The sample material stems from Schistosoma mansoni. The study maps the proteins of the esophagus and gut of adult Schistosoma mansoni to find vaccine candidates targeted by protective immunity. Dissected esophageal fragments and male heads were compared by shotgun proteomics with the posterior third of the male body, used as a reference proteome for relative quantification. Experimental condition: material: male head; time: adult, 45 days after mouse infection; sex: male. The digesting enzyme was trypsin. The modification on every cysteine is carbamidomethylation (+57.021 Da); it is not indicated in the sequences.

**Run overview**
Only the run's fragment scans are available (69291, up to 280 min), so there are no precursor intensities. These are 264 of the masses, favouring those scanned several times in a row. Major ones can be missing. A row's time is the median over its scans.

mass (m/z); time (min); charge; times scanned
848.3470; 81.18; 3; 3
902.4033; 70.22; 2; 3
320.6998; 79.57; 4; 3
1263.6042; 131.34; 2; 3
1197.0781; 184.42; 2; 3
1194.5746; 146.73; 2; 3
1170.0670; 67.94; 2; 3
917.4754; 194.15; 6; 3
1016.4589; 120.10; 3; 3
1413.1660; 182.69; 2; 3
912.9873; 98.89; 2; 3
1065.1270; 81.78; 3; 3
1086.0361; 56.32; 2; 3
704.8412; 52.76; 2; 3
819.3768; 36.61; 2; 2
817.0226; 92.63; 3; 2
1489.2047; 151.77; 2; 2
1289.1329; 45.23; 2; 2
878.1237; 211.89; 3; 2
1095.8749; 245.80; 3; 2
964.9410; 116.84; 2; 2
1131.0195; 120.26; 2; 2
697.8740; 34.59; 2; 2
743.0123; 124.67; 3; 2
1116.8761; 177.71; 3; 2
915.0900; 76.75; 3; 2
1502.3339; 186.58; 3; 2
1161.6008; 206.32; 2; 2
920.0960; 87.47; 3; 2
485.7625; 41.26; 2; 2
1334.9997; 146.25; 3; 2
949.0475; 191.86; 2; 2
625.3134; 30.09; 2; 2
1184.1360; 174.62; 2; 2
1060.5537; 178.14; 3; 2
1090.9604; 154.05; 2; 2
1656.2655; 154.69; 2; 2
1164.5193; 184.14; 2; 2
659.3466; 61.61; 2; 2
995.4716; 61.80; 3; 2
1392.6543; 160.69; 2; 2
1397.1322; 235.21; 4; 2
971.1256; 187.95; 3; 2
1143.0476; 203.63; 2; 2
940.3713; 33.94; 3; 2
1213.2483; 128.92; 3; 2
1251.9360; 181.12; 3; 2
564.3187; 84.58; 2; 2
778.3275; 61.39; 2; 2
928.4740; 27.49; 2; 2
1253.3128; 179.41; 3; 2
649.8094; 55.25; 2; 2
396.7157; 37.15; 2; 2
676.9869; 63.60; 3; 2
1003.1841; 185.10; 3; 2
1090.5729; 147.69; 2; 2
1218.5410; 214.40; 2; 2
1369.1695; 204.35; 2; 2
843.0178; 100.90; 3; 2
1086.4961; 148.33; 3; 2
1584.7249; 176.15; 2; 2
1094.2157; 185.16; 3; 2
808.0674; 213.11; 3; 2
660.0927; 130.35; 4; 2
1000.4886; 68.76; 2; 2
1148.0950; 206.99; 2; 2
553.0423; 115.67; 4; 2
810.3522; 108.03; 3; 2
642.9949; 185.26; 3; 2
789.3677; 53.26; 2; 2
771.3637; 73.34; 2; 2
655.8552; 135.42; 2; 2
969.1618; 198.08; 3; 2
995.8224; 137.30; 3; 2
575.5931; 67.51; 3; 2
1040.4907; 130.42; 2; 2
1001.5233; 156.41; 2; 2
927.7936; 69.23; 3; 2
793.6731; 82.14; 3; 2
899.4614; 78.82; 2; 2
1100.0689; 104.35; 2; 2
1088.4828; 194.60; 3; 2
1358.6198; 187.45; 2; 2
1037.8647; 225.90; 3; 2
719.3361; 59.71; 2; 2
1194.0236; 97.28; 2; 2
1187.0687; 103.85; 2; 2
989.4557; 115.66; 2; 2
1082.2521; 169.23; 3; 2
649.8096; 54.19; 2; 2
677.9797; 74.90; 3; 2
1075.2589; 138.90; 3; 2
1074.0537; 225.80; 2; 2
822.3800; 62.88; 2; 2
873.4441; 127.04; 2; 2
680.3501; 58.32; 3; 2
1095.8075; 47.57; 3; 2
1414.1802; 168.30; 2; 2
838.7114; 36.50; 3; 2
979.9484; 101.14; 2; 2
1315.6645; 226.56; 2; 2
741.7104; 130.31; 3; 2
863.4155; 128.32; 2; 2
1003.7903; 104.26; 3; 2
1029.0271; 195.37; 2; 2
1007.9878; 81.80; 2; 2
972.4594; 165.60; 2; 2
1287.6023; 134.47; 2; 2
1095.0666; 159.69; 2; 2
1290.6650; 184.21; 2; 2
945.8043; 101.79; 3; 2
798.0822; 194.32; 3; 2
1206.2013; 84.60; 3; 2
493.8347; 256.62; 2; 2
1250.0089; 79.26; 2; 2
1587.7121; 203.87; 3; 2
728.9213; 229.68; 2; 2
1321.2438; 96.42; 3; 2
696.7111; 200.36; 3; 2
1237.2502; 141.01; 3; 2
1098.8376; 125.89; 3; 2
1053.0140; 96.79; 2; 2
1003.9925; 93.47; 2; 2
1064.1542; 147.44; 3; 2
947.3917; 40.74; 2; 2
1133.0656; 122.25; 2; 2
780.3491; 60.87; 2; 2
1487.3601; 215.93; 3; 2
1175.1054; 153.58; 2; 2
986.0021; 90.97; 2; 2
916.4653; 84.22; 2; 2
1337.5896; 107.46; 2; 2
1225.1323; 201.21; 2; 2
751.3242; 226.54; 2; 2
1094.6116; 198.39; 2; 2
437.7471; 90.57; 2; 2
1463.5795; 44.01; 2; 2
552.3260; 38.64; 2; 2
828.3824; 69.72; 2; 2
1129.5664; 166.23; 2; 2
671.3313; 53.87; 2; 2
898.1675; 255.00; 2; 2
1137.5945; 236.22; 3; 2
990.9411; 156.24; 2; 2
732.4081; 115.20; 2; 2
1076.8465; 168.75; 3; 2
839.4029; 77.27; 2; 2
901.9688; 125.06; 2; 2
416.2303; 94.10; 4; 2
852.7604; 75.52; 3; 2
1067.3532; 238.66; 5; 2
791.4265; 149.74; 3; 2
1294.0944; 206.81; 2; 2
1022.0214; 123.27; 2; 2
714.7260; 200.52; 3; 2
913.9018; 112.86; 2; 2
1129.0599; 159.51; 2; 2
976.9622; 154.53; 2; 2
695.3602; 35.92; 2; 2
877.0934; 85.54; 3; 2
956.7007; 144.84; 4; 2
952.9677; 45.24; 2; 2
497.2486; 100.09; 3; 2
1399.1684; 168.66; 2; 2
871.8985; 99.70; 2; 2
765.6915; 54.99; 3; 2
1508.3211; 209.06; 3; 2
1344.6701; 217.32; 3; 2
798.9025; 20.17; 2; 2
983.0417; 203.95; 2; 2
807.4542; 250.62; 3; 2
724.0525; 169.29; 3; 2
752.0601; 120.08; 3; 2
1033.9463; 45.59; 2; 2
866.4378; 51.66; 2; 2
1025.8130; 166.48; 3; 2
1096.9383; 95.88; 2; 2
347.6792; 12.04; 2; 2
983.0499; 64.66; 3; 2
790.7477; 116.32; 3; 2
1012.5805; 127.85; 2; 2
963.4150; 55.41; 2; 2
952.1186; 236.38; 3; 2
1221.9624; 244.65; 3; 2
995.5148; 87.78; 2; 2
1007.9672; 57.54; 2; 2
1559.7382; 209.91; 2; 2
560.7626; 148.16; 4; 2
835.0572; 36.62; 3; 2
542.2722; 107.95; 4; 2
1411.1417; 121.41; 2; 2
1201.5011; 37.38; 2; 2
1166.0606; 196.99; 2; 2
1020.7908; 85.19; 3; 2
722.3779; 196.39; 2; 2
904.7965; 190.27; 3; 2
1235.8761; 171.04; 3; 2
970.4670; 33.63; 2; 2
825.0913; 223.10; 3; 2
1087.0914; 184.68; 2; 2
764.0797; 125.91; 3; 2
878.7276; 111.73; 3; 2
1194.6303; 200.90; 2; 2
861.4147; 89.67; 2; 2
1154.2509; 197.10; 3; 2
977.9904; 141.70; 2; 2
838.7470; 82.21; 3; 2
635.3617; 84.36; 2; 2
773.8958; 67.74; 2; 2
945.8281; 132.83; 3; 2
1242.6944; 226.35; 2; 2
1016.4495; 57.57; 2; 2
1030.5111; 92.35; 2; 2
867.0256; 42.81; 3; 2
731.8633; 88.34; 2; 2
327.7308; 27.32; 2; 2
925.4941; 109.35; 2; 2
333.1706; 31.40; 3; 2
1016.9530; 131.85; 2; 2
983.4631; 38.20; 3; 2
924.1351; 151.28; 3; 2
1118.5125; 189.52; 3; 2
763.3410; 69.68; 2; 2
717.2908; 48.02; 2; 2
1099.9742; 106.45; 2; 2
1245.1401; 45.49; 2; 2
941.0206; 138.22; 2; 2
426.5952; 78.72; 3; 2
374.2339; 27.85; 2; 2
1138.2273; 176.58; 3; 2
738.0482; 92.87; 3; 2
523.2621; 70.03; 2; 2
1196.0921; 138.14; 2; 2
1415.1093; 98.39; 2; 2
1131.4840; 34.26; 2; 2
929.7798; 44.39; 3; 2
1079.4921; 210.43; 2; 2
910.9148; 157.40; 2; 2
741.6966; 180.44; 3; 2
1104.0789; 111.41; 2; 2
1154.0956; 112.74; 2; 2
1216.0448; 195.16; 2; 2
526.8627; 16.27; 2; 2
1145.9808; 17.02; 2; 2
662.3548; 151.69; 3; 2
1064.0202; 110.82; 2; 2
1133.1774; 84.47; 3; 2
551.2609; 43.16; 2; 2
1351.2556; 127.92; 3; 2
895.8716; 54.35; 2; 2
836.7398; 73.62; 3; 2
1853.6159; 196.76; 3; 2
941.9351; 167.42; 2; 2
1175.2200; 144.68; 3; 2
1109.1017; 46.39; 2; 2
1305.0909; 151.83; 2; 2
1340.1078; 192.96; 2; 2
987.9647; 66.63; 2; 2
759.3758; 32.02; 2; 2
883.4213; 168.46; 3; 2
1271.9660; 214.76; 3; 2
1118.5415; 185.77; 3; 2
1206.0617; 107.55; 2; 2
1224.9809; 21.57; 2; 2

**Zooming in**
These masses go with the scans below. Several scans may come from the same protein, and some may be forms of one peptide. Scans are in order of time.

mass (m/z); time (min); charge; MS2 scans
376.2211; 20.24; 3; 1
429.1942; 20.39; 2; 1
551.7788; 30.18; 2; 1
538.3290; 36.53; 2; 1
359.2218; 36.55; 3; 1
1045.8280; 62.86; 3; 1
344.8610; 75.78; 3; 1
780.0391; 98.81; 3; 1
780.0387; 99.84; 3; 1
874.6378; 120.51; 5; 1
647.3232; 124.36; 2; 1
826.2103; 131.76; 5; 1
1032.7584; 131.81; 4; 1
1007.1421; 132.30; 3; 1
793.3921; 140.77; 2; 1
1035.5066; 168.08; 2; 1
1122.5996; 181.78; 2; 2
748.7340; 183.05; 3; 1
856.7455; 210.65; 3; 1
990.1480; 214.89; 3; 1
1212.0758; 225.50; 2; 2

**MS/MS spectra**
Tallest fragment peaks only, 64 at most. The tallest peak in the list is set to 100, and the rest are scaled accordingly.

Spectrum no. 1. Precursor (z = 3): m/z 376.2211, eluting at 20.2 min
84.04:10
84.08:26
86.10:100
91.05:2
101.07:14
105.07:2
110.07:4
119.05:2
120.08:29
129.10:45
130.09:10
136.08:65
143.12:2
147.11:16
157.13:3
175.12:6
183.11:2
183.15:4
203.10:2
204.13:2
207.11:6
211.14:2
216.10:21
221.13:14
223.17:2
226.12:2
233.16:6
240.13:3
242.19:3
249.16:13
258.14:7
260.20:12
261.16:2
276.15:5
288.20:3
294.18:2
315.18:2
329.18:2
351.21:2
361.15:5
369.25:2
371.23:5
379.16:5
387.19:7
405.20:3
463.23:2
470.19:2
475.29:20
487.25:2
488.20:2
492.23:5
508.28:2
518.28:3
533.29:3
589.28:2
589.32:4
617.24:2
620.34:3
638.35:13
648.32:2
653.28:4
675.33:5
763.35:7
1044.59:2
Peak annotations:
- 84.08: imm. K-NH3
- 86.10: imm. L/I
- 129.10: y1-H2O
- 130.09: y1-NH3
- 147.11: y1
- 183.15: a2
- 204.13: y2
- 211.14: b2
- 258.14: y3-NH3
- 675.33: y7
Candidate: PLLKPSDTAGK
Match probability: 50%
Next best: something unlisted (50%)

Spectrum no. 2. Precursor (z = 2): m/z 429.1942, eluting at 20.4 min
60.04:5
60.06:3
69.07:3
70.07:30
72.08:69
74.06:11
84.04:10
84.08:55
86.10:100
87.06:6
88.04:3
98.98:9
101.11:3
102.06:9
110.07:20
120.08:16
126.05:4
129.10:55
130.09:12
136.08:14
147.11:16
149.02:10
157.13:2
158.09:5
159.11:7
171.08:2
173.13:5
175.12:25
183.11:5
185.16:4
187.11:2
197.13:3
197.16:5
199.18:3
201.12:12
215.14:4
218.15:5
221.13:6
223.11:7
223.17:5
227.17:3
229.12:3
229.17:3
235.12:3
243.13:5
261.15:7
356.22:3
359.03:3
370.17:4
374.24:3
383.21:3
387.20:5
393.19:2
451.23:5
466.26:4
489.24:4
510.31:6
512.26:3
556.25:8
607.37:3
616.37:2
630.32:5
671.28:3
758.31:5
Peak annotations:
- 60.04: imm. S
- 72.08: imm. V
- 88.04: imm. D
- 136.08: imm. Y
- 158.09: y1-NH3
- 159.11: a2
- 175.12: y1
- 187.11: b2
- 393.19: y3
- 556.25: y4
- 671.28: y5
- 758.31: y6
Candidate: VSDYMSR
Match probability: 99%
Next best: none

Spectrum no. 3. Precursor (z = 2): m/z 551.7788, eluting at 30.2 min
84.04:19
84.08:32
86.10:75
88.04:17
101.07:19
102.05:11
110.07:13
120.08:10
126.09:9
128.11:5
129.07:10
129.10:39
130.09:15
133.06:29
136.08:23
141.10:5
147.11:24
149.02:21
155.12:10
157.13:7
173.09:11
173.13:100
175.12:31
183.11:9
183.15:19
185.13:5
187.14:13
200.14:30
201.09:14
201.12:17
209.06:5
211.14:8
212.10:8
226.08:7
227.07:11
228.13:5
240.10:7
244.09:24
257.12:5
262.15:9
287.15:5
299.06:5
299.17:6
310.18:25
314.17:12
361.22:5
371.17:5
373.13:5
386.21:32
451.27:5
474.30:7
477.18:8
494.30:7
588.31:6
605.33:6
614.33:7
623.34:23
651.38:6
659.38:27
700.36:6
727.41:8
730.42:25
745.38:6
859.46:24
Peak annotations:
- 84.04: imm. E-H2O
- 86.10: imm. L/I
- 88.04: a1
- 101.07: imm. Q
- 102.05: imm. E
- 175.12: y1
- 226.08: b2-H2O
- 227.07: b2-NH3
- 244.09: b2
- 257.12: internal AGQ
- 262.15: y2
- 299.17: internal GQL
- 361.22: y3
- 373.13: b3
- 474.30: y4
- 659.38: y6
- 730.42: y7
- 859.46: y8
Candidate: DQEAGQLVSR
Match probability: 99%
Next best: none

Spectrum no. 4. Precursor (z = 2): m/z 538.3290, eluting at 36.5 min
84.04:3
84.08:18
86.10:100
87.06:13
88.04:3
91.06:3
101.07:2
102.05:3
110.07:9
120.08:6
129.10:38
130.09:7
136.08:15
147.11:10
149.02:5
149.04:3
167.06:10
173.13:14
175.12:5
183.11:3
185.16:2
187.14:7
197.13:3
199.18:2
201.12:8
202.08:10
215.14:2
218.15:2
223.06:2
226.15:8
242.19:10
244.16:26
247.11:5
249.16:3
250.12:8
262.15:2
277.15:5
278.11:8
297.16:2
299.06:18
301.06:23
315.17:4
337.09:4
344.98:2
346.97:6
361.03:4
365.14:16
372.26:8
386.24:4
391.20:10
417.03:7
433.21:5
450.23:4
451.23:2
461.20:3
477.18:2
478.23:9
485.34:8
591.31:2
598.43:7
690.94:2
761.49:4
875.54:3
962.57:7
Peak annotations:
- 84.08: imm. K-NH3
- 86.10: imm. L/I
- 87.06: imm. N
- 129.10: y1-H2O
- 130.09: y1-NH3
- 136.08: imm. Y
- 147.11: y1
- 173.13: a2
- 183.11: b2-H2O
- 201.12: b2
- 202.08: internal SN
- 226.15: y2-H2O
- 242.19: internal LK
- 244.16: y2
- 249.16: internal YI-CO
- 250.12: internal NY-CO
- 277.15: internal YI
- 278.11: internal NY
- 297.16: b3-H2O
- 315.17: b3
- 365.14: internal SNY
- 372.26: y3
- 391.20: internal NYI
- 450.23: a4
- 461.20: b4-NH3
- 478.23: b4
- 485.34: y4
- 591.31: b5
- 598.43: y5
- 761.49: y6
- 875.54: y7
- 962.57: y8
Candidate: ISNYILKPK
Match probability: 99%
Next best: none

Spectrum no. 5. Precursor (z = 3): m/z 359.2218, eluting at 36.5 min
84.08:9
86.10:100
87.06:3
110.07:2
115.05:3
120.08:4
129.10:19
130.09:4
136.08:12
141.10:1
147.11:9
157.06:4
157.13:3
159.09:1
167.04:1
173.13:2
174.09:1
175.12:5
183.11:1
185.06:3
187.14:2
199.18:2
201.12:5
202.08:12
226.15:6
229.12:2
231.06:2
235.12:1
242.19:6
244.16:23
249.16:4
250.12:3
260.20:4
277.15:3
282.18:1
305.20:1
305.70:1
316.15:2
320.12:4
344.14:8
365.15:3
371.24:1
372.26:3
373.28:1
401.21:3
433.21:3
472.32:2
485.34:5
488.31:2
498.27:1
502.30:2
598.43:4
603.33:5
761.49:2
Same neutral mass as scan 4, at another charge and at about the same time. The peaks in common include scan 4's b2, y1, y2, y3, y4, y5 and y6.
Peak annotations:
- 84.08: imm. K-NH3
- 86.10: imm. L/I
- 87.06: imm. N
- 129.10: y1-H2O
- 130.09: y1-NH3
- 136.08: imm. Y
- 147.11: y1
- 173.13: a2
- 174.09: internal SN-CO
- 183.11: b2-H2O
- 201.12: b2
- 202.08: internal SN
- 226.15: y2-H2O
- 242.19: internal LK
- 244.16: y2
- 249.16: internal YI-CO
- 277.15: internal YI
- 365.15: internal SNY
- 372.26: y3
- 485.34: y4
- 598.43: y5
- 761.49: y6
Candidate: ISNYILKPK
Match probability: 99%
Next best: none

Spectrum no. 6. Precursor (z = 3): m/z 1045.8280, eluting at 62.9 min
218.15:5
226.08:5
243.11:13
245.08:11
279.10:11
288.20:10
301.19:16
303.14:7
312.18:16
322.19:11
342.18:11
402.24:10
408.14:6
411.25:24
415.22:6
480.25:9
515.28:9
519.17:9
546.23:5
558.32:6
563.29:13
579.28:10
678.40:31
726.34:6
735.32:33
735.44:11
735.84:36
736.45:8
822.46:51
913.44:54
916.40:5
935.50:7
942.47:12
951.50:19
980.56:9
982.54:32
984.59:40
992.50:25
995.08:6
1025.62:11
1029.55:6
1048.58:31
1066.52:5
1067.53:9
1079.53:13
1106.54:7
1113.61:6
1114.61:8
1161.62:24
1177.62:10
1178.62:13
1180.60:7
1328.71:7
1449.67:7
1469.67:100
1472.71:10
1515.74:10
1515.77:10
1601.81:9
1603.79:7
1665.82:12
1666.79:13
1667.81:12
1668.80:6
Peak annotations: none made
Candidate: no peptide assigned

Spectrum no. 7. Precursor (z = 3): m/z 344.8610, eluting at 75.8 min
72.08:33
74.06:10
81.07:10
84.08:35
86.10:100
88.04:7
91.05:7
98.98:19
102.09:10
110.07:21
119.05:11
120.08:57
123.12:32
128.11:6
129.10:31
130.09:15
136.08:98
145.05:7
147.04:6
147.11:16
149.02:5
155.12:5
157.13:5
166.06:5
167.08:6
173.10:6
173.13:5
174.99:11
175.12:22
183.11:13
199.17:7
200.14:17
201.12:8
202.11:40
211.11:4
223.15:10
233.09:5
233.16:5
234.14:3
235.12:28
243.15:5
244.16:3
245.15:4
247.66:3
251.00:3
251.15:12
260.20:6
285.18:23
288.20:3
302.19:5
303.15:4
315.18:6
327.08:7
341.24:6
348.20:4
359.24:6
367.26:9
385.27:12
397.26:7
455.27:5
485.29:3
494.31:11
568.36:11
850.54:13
Peak annotations:
- 74.06: y1++
- 84.08: imm. K-NH3
- 86.10: imm. L/I
- 110.07: imm. H
- 120.08: imm. F
- 129.10: y1-H2O
- 130.09: y1-NH3
- 136.08: imm. Y
- 147.11: y1
- 247.66: y4++
- 260.20: y2
- 348.20: internal PHI
- 397.26: y3
- 494.31: y4
Candidate: YNLFPHIK at M+1
Match probability: 40%
Next best: something unlisted (60%)

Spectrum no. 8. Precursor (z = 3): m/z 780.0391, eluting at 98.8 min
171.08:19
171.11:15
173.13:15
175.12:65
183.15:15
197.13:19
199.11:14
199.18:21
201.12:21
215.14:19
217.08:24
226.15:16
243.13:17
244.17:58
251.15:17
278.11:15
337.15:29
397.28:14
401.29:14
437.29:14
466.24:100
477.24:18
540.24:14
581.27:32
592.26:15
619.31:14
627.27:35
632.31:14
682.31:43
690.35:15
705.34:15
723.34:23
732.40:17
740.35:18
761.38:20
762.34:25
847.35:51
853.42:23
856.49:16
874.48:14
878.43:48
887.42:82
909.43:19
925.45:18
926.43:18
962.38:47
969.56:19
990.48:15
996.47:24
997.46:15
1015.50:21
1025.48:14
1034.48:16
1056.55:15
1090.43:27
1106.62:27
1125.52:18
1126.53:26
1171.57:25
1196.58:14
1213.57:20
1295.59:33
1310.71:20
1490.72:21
Peak annotations:
- 175.12: y1
- 217.08: b2
- 466.24: y4
- 581.27: y5
- 682.31: y6
- 762.34: y7-NH3
- 878.43: y8
- 996.47: b10
- 1125.52: b11
- 1213.57: y11
- 1295.59: b13-H2O
Candidate: TDSVSIHGQAESTFVPTDSGFR
Match probability: 98%
Next best: none

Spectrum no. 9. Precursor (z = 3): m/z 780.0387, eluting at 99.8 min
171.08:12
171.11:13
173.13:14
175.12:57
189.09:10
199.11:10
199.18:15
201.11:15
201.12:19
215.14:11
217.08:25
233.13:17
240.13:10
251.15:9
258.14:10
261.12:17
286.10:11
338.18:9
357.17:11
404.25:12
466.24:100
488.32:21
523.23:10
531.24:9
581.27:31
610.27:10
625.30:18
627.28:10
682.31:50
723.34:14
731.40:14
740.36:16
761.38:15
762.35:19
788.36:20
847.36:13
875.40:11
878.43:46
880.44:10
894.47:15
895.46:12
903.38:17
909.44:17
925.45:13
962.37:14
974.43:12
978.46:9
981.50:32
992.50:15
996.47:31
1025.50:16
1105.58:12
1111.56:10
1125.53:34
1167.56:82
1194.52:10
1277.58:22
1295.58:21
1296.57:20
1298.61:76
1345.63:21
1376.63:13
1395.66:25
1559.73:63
Same precursor as scan 8. The peaks in common include scan 8's b2, b10, y1, y4, y5, y6 and y8.
Peak annotations:
- 171.11: internal PT-CO
- 173.13: internal SI-CO
- 175.12: y1
- 189.09: a2
- 199.11: internal PT
- 201.12: internal SI
- 217.08: b2
- 251.15: internal IH
- 286.10: b3-H2O
- 338.18: internal SIH
- 466.24: y4
- 581.27: y5
- 682.31: y6
- 740.36: b7
- 762.35: y7-NH3
- 878.43: y8
- 925.45: b9
- 978.46: b10-H2O
- 996.47: b10
- 1025.50: y9
- 1194.52: b12-H2O
- 1295.58: b13-H2O
- 1296.57: b13-NH3
- 1395.66: y13-H2O
- 1559.73: b15
Candidate: TDSVSIHGQAESTFVPTDSGFR
Match probability: 98%
Next best: none

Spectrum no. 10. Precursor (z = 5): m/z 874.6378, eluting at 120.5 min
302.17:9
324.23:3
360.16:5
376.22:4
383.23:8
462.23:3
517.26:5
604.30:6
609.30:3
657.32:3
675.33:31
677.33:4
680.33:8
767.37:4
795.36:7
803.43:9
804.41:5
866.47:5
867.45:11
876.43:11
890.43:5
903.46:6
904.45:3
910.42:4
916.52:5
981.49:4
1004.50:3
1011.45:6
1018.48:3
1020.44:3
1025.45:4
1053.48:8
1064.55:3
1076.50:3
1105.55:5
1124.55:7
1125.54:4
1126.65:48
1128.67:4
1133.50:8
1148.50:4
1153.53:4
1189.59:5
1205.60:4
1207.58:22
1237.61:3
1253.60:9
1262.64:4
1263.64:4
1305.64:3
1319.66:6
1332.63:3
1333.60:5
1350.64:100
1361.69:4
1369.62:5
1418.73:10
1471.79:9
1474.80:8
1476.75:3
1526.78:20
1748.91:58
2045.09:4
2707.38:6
Peak annotations:
- 324.23: internal PLL
- 360.16: internal PFD
- 376.22: y4
- 462.23: internal SFQV
- 657.32: y7-H2O
- 675.33: y7
- 803.43: y8
- 916.52: y9
- 1020.44: b9
- 1126.65: y11
- 1148.50: b10
- 1189.59: b31+++
- 2045.09: y19
- 2707.38: y25
Candidate: NKSDESPFDQWTVKPSPEHDSFQVIESKPLLKPSDTAGK
Match probability: 60%
Next best: something unlisted (40%)

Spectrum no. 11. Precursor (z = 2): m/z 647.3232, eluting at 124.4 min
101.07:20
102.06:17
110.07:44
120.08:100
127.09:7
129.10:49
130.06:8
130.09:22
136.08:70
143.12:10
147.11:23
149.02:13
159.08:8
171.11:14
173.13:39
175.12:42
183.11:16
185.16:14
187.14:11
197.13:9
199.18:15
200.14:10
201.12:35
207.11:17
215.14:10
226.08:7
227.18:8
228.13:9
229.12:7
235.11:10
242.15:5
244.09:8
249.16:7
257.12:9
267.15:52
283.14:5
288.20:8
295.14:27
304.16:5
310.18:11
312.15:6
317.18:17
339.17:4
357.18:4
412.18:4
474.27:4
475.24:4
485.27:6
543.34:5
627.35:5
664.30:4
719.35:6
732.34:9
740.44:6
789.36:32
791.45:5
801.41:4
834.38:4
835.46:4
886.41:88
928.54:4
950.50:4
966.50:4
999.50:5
Peak annotations:
- 102.06: imm. E
- 120.08: imm. F
- 175.12: y1
- 267.15: a2
- 283.14: internal PGGA
- 295.14: b2
- 412.18: internal PGGAE
- 475.24: y3
- 732.34: y6
- 789.36: y7
- 886.41: y8
- 999.50: y9
Candidate: FFLPGGAENWR
Match probability: 99%
Next best: none

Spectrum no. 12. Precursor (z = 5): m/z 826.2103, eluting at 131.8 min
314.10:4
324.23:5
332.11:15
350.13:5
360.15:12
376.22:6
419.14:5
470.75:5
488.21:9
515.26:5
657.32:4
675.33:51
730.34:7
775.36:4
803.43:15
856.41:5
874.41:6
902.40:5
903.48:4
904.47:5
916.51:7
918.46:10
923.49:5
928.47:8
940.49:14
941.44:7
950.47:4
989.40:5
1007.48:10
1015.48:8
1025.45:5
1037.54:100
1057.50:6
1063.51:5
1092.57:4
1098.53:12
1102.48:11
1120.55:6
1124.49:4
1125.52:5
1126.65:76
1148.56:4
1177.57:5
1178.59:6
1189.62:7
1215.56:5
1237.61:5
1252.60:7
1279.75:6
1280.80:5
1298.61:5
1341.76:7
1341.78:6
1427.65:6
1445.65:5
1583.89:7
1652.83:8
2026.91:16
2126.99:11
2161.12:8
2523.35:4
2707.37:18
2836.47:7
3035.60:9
Peak annotations:
- 314.10: b3-H2O
- 324.23: internal PLL
- 332.11: b3
- 350.13: internal DSF
- 360.15: internal PFD
- 376.22: y4
- 419.14: b4
- 488.21: internal PFDQ
- 515.26: internal QWTV
- 657.32: y7-H2O
- 675.33: y7
- 803.43: y8
- 916.51: y9
- 1126.65: y11
- 1341.78: y13
- 1583.89: y15
- 2523.35: y23
- 2707.37: y25
- 3035.60: y28
Candidate: SDESPFDQWTVKPSPEHDSFQVIESKPLLKPSDTAGK
Match probability: 90%
Next best: none

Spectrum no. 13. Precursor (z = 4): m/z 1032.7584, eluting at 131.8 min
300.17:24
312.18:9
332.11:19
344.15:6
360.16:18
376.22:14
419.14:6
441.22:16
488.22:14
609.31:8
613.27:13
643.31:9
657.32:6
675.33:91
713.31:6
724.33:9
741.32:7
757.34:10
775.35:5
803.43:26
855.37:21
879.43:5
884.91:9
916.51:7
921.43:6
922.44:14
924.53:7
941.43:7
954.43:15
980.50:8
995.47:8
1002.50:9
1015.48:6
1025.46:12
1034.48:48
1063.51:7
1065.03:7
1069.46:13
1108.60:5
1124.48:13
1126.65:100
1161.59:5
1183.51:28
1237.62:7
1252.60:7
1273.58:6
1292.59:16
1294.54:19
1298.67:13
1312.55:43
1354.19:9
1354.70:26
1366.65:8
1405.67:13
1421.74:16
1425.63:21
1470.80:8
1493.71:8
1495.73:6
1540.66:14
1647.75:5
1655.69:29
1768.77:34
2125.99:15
Peak annotations:
- 332.11: b3
- 360.16: internal PFD
- 376.22: y4
- 419.14: b4
- 488.22: internal PFDQ
- 657.32: y7-H2O
- 675.33: y7
- 803.43: y8
- 916.51: y9
- 1126.65: y11
- 1354.19: y25++
- 1470.80: y14
Candidate: SDESPFDQWTVKPSPEHDSFQVIESKPLLKPSDTAGK at M+1
Match probability: 55%
Next best: SDESPFDQWTVKPSPEHDSFQ(deam)VIESKPLLKPSDTAGK (20%); SDESPFDQ(deam)WTVKPSPEHDSFQVIESKPLLKPSDTAGK (10%); something unlisted (15%)

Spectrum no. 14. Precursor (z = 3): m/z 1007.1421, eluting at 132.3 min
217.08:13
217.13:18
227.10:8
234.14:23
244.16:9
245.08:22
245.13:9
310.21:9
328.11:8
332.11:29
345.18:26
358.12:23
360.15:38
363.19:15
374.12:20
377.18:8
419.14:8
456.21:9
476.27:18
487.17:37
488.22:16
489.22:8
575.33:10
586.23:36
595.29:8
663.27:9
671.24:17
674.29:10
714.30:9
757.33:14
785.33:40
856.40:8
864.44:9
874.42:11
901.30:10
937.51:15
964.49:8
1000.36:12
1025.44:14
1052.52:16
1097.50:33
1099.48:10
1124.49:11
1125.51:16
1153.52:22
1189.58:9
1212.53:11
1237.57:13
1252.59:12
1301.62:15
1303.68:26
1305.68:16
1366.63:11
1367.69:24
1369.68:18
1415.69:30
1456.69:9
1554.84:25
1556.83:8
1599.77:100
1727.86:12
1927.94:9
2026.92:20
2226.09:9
Compared with scan 12, the neutral mass is about 1107.61 Da lighter. Shared peaks include scan 12's b3 and b4. Shifted by that mass: scan 12's y15 to 476.27 (y4 here), y25 to 1599.77 (y14 here), y28 to 1927.94 (y17 here).
Peak annotations:
- 234.14: y2
- 332.11: b3
- 345.18: y3-H2O
- 360.15: internal PFD
- 363.19: y3
- 419.14: b4
- 476.27: y4
- 575.33: y5
- 595.29: y10++
- 663.27: b6
- 674.29: internal PFDQW
- 864.44: y15++
- 937.51: y8
- 964.49: y17++
- 1052.52: y9
- 1189.58: y10
- 1252.59: y21++
- 1301.62: y11-NH3
- 1415.69: y12
- 1599.77: y14
- 1727.86: y15
- 1927.94: y17
Candidate: SDESPFDQWTVKPSPEHDSFQVIESK
Match probability: 98%
Next best: none

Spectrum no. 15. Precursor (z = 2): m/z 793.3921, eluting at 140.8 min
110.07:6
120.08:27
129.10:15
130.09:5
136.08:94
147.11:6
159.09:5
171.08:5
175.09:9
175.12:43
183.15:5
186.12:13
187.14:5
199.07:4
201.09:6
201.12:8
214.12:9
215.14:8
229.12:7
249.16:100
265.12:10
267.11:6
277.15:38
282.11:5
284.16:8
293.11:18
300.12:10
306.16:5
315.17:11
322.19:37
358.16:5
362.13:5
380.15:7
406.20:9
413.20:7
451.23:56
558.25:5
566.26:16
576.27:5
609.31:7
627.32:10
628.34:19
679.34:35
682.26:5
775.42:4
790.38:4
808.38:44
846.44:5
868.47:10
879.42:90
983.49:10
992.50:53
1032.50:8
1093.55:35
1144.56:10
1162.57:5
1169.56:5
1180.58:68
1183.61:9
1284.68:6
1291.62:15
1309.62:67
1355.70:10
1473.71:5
Peak annotations:
- 120.08: imm. F
- 136.08: imm. Y
- 175.12: y1
- 187.14: internal TL-CO
- 201.09: internal AE
- 201.12: internal LD-CO
- 215.14: internal TL
- 229.12: internal LD
- 249.16: a2
- 265.12: internal YE-CO
- 277.15: b2
- 293.11: internal YE
- 322.19: y2
- 358.16: internal ELD
- 362.13: internal YES-H2O
- 380.15: internal YES
- 406.20: b3
- 451.23: y3
- 566.26: y4
- 576.27: b5-H2O
- 679.34: y5
- 790.38: y6-H2O
- 808.38: y6
- 879.42: y7
- 992.50: y8
- 1093.55: y9
- 1162.57: y10-H2O
- 1180.58: y10
- 1291.62: y11-H2O
- 1309.62: y11
Candidate: LYESTLAELDEFR
Match probability: 99%
Next best: none

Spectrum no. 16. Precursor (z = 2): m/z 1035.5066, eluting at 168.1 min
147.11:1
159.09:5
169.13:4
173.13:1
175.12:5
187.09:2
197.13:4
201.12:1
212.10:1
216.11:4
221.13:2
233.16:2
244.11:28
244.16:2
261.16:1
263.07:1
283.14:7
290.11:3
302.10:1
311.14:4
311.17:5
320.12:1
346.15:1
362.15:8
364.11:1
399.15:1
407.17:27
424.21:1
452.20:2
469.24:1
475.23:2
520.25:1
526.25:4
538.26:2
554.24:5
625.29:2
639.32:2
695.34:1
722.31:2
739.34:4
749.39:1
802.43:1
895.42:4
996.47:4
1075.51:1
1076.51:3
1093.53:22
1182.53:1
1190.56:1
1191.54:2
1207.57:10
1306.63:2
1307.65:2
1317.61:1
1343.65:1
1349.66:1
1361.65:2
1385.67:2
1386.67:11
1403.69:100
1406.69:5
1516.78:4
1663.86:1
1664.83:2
Peak annotations:
- 159.09: imm. W
- 169.13: internal PV-CO
- 175.12: y1
- 197.13: internal PV
- 212.10: internal NP
- 216.11: a2
- 233.16: internal FI-CO
- 244.11: b2
- 261.16: internal FI
- 283.14: internal YF-CO
- 311.14: internal YF
- 311.17: internal PVN
- 407.17: b3
- 469.24: internal PTGVN
- 520.25: y4-H2O
- 526.25: a4
- 538.26: y4
- 554.24: b4
- 625.29: y5
- 722.31: y6-NH3
- 739.34: y6
- 895.42: y8
- 996.47: y9
- 1075.51: y10-H2O
- 1076.51: y10-NH3
- 1093.53: y10
- 1207.57: y11
- 1306.63: y12
- 1385.67: y13-H2O
- 1386.67: y13-NH3
- 1403.69: y13
- 1516.78: y14
- 1663.86: y15
Candidate: GWYFIPVNPTGVNSSFER
Match probability: 99%
Next best: none

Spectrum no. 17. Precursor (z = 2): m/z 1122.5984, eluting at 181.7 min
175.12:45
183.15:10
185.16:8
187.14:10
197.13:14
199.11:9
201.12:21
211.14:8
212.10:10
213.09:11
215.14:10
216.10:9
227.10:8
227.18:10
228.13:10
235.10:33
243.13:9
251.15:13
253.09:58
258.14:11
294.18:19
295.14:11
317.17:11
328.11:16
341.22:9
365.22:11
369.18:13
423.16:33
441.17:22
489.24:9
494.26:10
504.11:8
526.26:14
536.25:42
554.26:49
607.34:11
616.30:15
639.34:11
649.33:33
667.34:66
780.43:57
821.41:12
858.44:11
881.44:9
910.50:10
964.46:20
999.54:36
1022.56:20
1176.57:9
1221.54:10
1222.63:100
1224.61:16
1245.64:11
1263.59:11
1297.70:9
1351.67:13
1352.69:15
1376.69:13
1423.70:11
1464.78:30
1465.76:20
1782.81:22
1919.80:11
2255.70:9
Peak annotations:
- 187.14: internal TI-CO
- 197.13: internal TI-H2O
- 199.11: internal EP-CO
- 212.10: internal PN
- 215.14: internal TI
- 216.10: internal NT
- 227.10: internal EP
- 227.18: internal IL
- 243.13: internal IE
- 253.09: b2
- 294.18: y2
- 365.22: y3
- 423.16: b4-H2O
- 441.17: b4
- 494.26: y4
- 526.26: a5
- 536.25: b5-H2O
- 554.26: b5
- 607.34: y5
- 616.30: internal PNTGFV
- 639.34: a6
- 649.33: b6-H2O
- 667.34: b6
- 780.43: b7
- 910.50: y8
- 1022.56: b9
- 1222.63: y11
- 1351.67: y12
- 1352.69: y12 isotope
- 1464.78: y13
Candidate: HDSTILLIEPNTGFVLEAFK
Match probability: 99%
Next best: none

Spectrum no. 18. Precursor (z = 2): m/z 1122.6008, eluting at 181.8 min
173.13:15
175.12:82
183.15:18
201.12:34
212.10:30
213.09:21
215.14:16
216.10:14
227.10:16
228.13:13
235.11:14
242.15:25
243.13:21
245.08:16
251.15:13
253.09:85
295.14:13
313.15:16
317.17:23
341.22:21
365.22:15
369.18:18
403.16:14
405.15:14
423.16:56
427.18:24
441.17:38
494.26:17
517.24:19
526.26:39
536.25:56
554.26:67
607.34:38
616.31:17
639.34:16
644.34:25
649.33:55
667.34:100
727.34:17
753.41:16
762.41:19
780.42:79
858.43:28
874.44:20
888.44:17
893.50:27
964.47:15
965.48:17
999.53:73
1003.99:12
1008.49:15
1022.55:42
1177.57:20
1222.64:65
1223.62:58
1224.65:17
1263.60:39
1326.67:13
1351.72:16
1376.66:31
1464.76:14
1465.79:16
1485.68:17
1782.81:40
Same precursor as scan 17 and at about the same time. The peaks in common include scan 17's b6, b7, b9, y3, y4, y5, y11 and y13.
Peak annotations:
- 212.10: internal PN
- 215.14: internal TI
- 216.10: internal NT
- 227.10: internal EP
- 243.13: internal IE
- 253.09: b2
- 365.22: y3
- 423.16: b4-H2O
- 441.17: b4
- 494.26: y4
- 517.24: internal PNTGF
- 526.26: a5
- 536.25: b5-H2O
- 554.26: b5
- 607.34: y5
- 616.31: internal PNTGFV
- 639.34: a6
- 649.33: b6-H2O
- 667.34: b6
- 762.41: b7-H2O
- 780.42: b7
- 893.50: b8
- 1022.55: b9
- 1222.64: y11
- 1464.76: y13
Candidate: HDSTILLIEPNTGFVLEAFK
Match probability: 99%
Next best: none

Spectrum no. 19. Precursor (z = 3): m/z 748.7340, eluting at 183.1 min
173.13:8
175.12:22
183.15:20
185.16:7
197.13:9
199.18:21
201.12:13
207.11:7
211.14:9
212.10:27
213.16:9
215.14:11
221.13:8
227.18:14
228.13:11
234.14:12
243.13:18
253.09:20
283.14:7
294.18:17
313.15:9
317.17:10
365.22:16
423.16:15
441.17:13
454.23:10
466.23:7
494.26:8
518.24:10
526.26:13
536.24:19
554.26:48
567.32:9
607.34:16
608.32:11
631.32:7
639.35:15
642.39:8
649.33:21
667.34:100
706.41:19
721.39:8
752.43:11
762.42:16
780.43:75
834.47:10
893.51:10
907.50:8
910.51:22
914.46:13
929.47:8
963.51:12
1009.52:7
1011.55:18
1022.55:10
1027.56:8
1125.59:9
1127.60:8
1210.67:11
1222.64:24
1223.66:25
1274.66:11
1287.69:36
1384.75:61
Same neutral mass as scan 17, at another charge. The peaks in common include scan 17's b7, b9, y2, y3, y4, y5, y8 and y11.
Peak annotations:
- 185.16: internal VL-CO
- 197.13: internal TI-H2O
- 199.18: internal IL-CO
- 212.10: internal PN
- 213.16: internal VL
- 215.14: internal TI
- 227.18: internal IL
- 243.13: internal IE
- 253.09: b2
- 294.18: y2
- 313.15: internal PNT
- 365.22: y3
- 423.16: b4-H2O
- 441.17: b4
- 454.23: internal IEPN
- 494.26: y4
- 526.26: a5
- 536.24: b5-H2O
- 554.26: b5
- 607.34: y5
- 608.32: b11-H2O++
- 639.35: a6
- 649.33: b6-H2O
- 667.34: b6
- 706.41: y6
- 752.43: a7
- 762.42: b7-H2O
- 780.43: b7
- 893.51: b8
- 910.51: y8
- 1011.55: y9
- 1022.55: b9
- 1125.59: y10
- 1222.64: y11
Candidate: HDSTILLIEPNTGFVLEAFK
Match probability: 99%
Next best: none

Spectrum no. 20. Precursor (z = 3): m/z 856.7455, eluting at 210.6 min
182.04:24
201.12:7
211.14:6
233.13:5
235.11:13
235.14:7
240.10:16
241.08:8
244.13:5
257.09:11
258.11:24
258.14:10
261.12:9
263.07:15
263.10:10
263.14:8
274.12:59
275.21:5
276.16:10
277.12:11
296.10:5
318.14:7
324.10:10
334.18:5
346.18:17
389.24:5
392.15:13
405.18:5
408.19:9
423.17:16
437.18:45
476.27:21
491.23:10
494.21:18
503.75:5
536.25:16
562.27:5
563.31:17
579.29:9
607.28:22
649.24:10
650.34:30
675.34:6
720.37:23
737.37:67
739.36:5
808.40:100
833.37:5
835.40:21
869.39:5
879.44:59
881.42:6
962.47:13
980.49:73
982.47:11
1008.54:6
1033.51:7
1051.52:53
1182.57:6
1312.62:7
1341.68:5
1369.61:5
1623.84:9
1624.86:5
Peak annotations:
- 263.07: b2
- 275.21: y2
- 1008.54: y9
- 1341.68: y11
Candidate: DM(ox)AGPYFFPLAWFTEFAVADKK at M+1
Match probability: 30%
Next best: something unlisted (70%)

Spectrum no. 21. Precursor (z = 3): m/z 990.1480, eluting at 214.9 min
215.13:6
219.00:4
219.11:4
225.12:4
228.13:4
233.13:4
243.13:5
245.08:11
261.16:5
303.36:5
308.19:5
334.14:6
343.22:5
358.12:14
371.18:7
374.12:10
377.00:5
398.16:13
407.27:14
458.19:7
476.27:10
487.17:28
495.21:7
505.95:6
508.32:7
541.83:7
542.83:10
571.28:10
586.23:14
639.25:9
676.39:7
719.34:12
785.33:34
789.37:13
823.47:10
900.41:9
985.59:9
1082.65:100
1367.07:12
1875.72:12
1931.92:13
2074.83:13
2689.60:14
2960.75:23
Peak annotations: none made
Candidate: not identified
Seems to contain ions of: AFADALEAIPMALAENSGLPPIVTVSELK, 3+, precursor 989.86. Ions: b2 219.11, y4 476.27, y6 676.39, b8 789.37, y9 985.59, y10 1082.65

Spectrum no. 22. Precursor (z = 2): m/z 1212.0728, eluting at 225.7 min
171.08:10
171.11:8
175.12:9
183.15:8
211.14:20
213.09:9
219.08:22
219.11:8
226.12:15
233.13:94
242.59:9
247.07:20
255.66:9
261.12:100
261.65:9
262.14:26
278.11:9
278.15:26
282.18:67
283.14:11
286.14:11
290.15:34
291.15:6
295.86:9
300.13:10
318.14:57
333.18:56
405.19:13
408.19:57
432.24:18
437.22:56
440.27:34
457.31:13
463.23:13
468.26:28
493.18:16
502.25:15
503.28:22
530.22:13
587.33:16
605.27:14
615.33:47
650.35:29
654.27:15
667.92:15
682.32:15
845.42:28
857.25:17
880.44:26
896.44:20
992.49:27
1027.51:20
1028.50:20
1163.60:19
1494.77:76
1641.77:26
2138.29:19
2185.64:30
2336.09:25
Peak annotations:
- 219.08: a2
- 226.12: internal AGP
- 247.07: b2
- 262.14: y2
- 282.18: internal PLA
- 286.14: internal VAD
- 318.14: internal GPY
- 333.18: y3
- 405.19: internal AWF
- 408.19: internal PYF
- 432.24: y4
- 468.26: internal PLAW
- 503.28: y5
- 615.33: internal PLAWF
- 650.35: y6
- 880.44: y8
- 1027.51: y9
- 1494.77: y13
Candidate: DMAGPYFFPLAWFTEFAVADK
Match probability: 90%
Next best: none

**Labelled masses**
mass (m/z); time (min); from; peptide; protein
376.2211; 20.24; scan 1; PLLKPSDTAGK (uncertain); CD36-like class B scavenger receptor (A0A3Q0KCC0), if the peptide is right
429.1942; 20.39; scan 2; VSDYMSR; NADH dehydrogenase [ubiquinone] 1 beta subcomplex subunit 5, mitochondrial (G4LYK7)
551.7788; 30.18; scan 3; DQEAGQLVSR; NADH dehydrogenase [ubiquinone] 1 beta subcomplex subunit 5, mitochondrial (G4LYK7)
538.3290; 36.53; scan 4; ISNYILKPK; CD36-like class B scavenger receptor (A0A3Q0KCC0)
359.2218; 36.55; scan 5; ISNYILKPK; CD36-like class B scavenger receptor (A0A3Q0KCC0)
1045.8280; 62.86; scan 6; not assigned; -
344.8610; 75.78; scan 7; YNLFPHIK at M+1 (only a guess); Mannosyltransferase (G4LYS9), if the peptide is right
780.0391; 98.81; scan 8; TDSVSIHGQAESTFVPTDSGFR; CD36-like class B scavenger receptor (A0A3Q0KCC0)
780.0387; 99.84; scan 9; TDSVSIHGQAESTFVPTDSGFR; CD36-like class B scavenger receptor (A0A3Q0KCC0)
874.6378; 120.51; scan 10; NKSDESPFDQWTVKPSPEHDSFQVIESKPLLKPSDTAGK (uncertain); CD36-like class B scavenger receptor (A0A3Q0KCC0), if the peptide is right
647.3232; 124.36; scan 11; FFLPGGAENWR; Mannosyltransferase (G4LYS9)
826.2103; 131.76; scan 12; SDESPFDQWTVKPSPEHDSFQVIESKPLLKPSDTAGK; CD36-like class B scavenger receptor (A0A3Q0KCC0)
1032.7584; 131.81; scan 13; SDESPFDQWTVKPSPEHDSFQVIESKPLLKPSDTAGK at M+1 (modification uncertain); CD36-like class B scavenger receptor (A0A3Q0KCC0)
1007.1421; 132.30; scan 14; SDESPFDQWTVKPSPEHDSFQVIESK; CD36-like class B scavenger receptor (A0A3Q0KCC0)
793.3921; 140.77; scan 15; LYESTLAELDEFR; NADH dehydrogenase [ubiquinone] 1 beta subcomplex subunit 5, mitochondrial (G4LYK7)
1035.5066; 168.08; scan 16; GWYFIPVNPTGVNSSFER; NADH dehydrogenase [ubiquinone] 1 beta subcomplex subunit 5, mitochondrial (G4LYK7)
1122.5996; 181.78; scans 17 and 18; HDSTILLIEPNTGFVLEAFK; CD36-like class B scavenger receptor (A0A3Q0KCC0)
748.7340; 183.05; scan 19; HDSTILLIEPNTGFVLEAFK; CD36-like class B scavenger receptor (A0A3Q0KCC0)
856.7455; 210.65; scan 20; DM(ox)AGPYFFPLAWFTEFAVADKK at M+1 (only a guess); CD36-like class B scavenger receptor (A0A3Q0KCC0), if the peptide is right
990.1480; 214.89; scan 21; not assigned; -
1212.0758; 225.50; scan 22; DMAGPYFFPLAWFTEFAVADK; CD36-like class B scavenger receptor (A0A3Q0KCC0)

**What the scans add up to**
- Scans 2, 3, 15 and 16: 4 peptides of NADH dehydrogenase [ubiquinone] 1 beta subcomplex subunit 5, mitochondrial (G4LYK7). These scans cover residues 66-72, 139-151, 175-192 and 196-205 of its 205 residues.
- Scans 4, 5, 8, 9, 12, 13, 14, 17, 18, 19 and 22: 6 peptides of CD36-like class B scavenger receptor (A0A3Q0KCC0). These scans cover residues 375-394, 414-434, 440-448, 482-503 and 506-542 of its 545 residues. Scans 1, 10 and 20 may belong here too.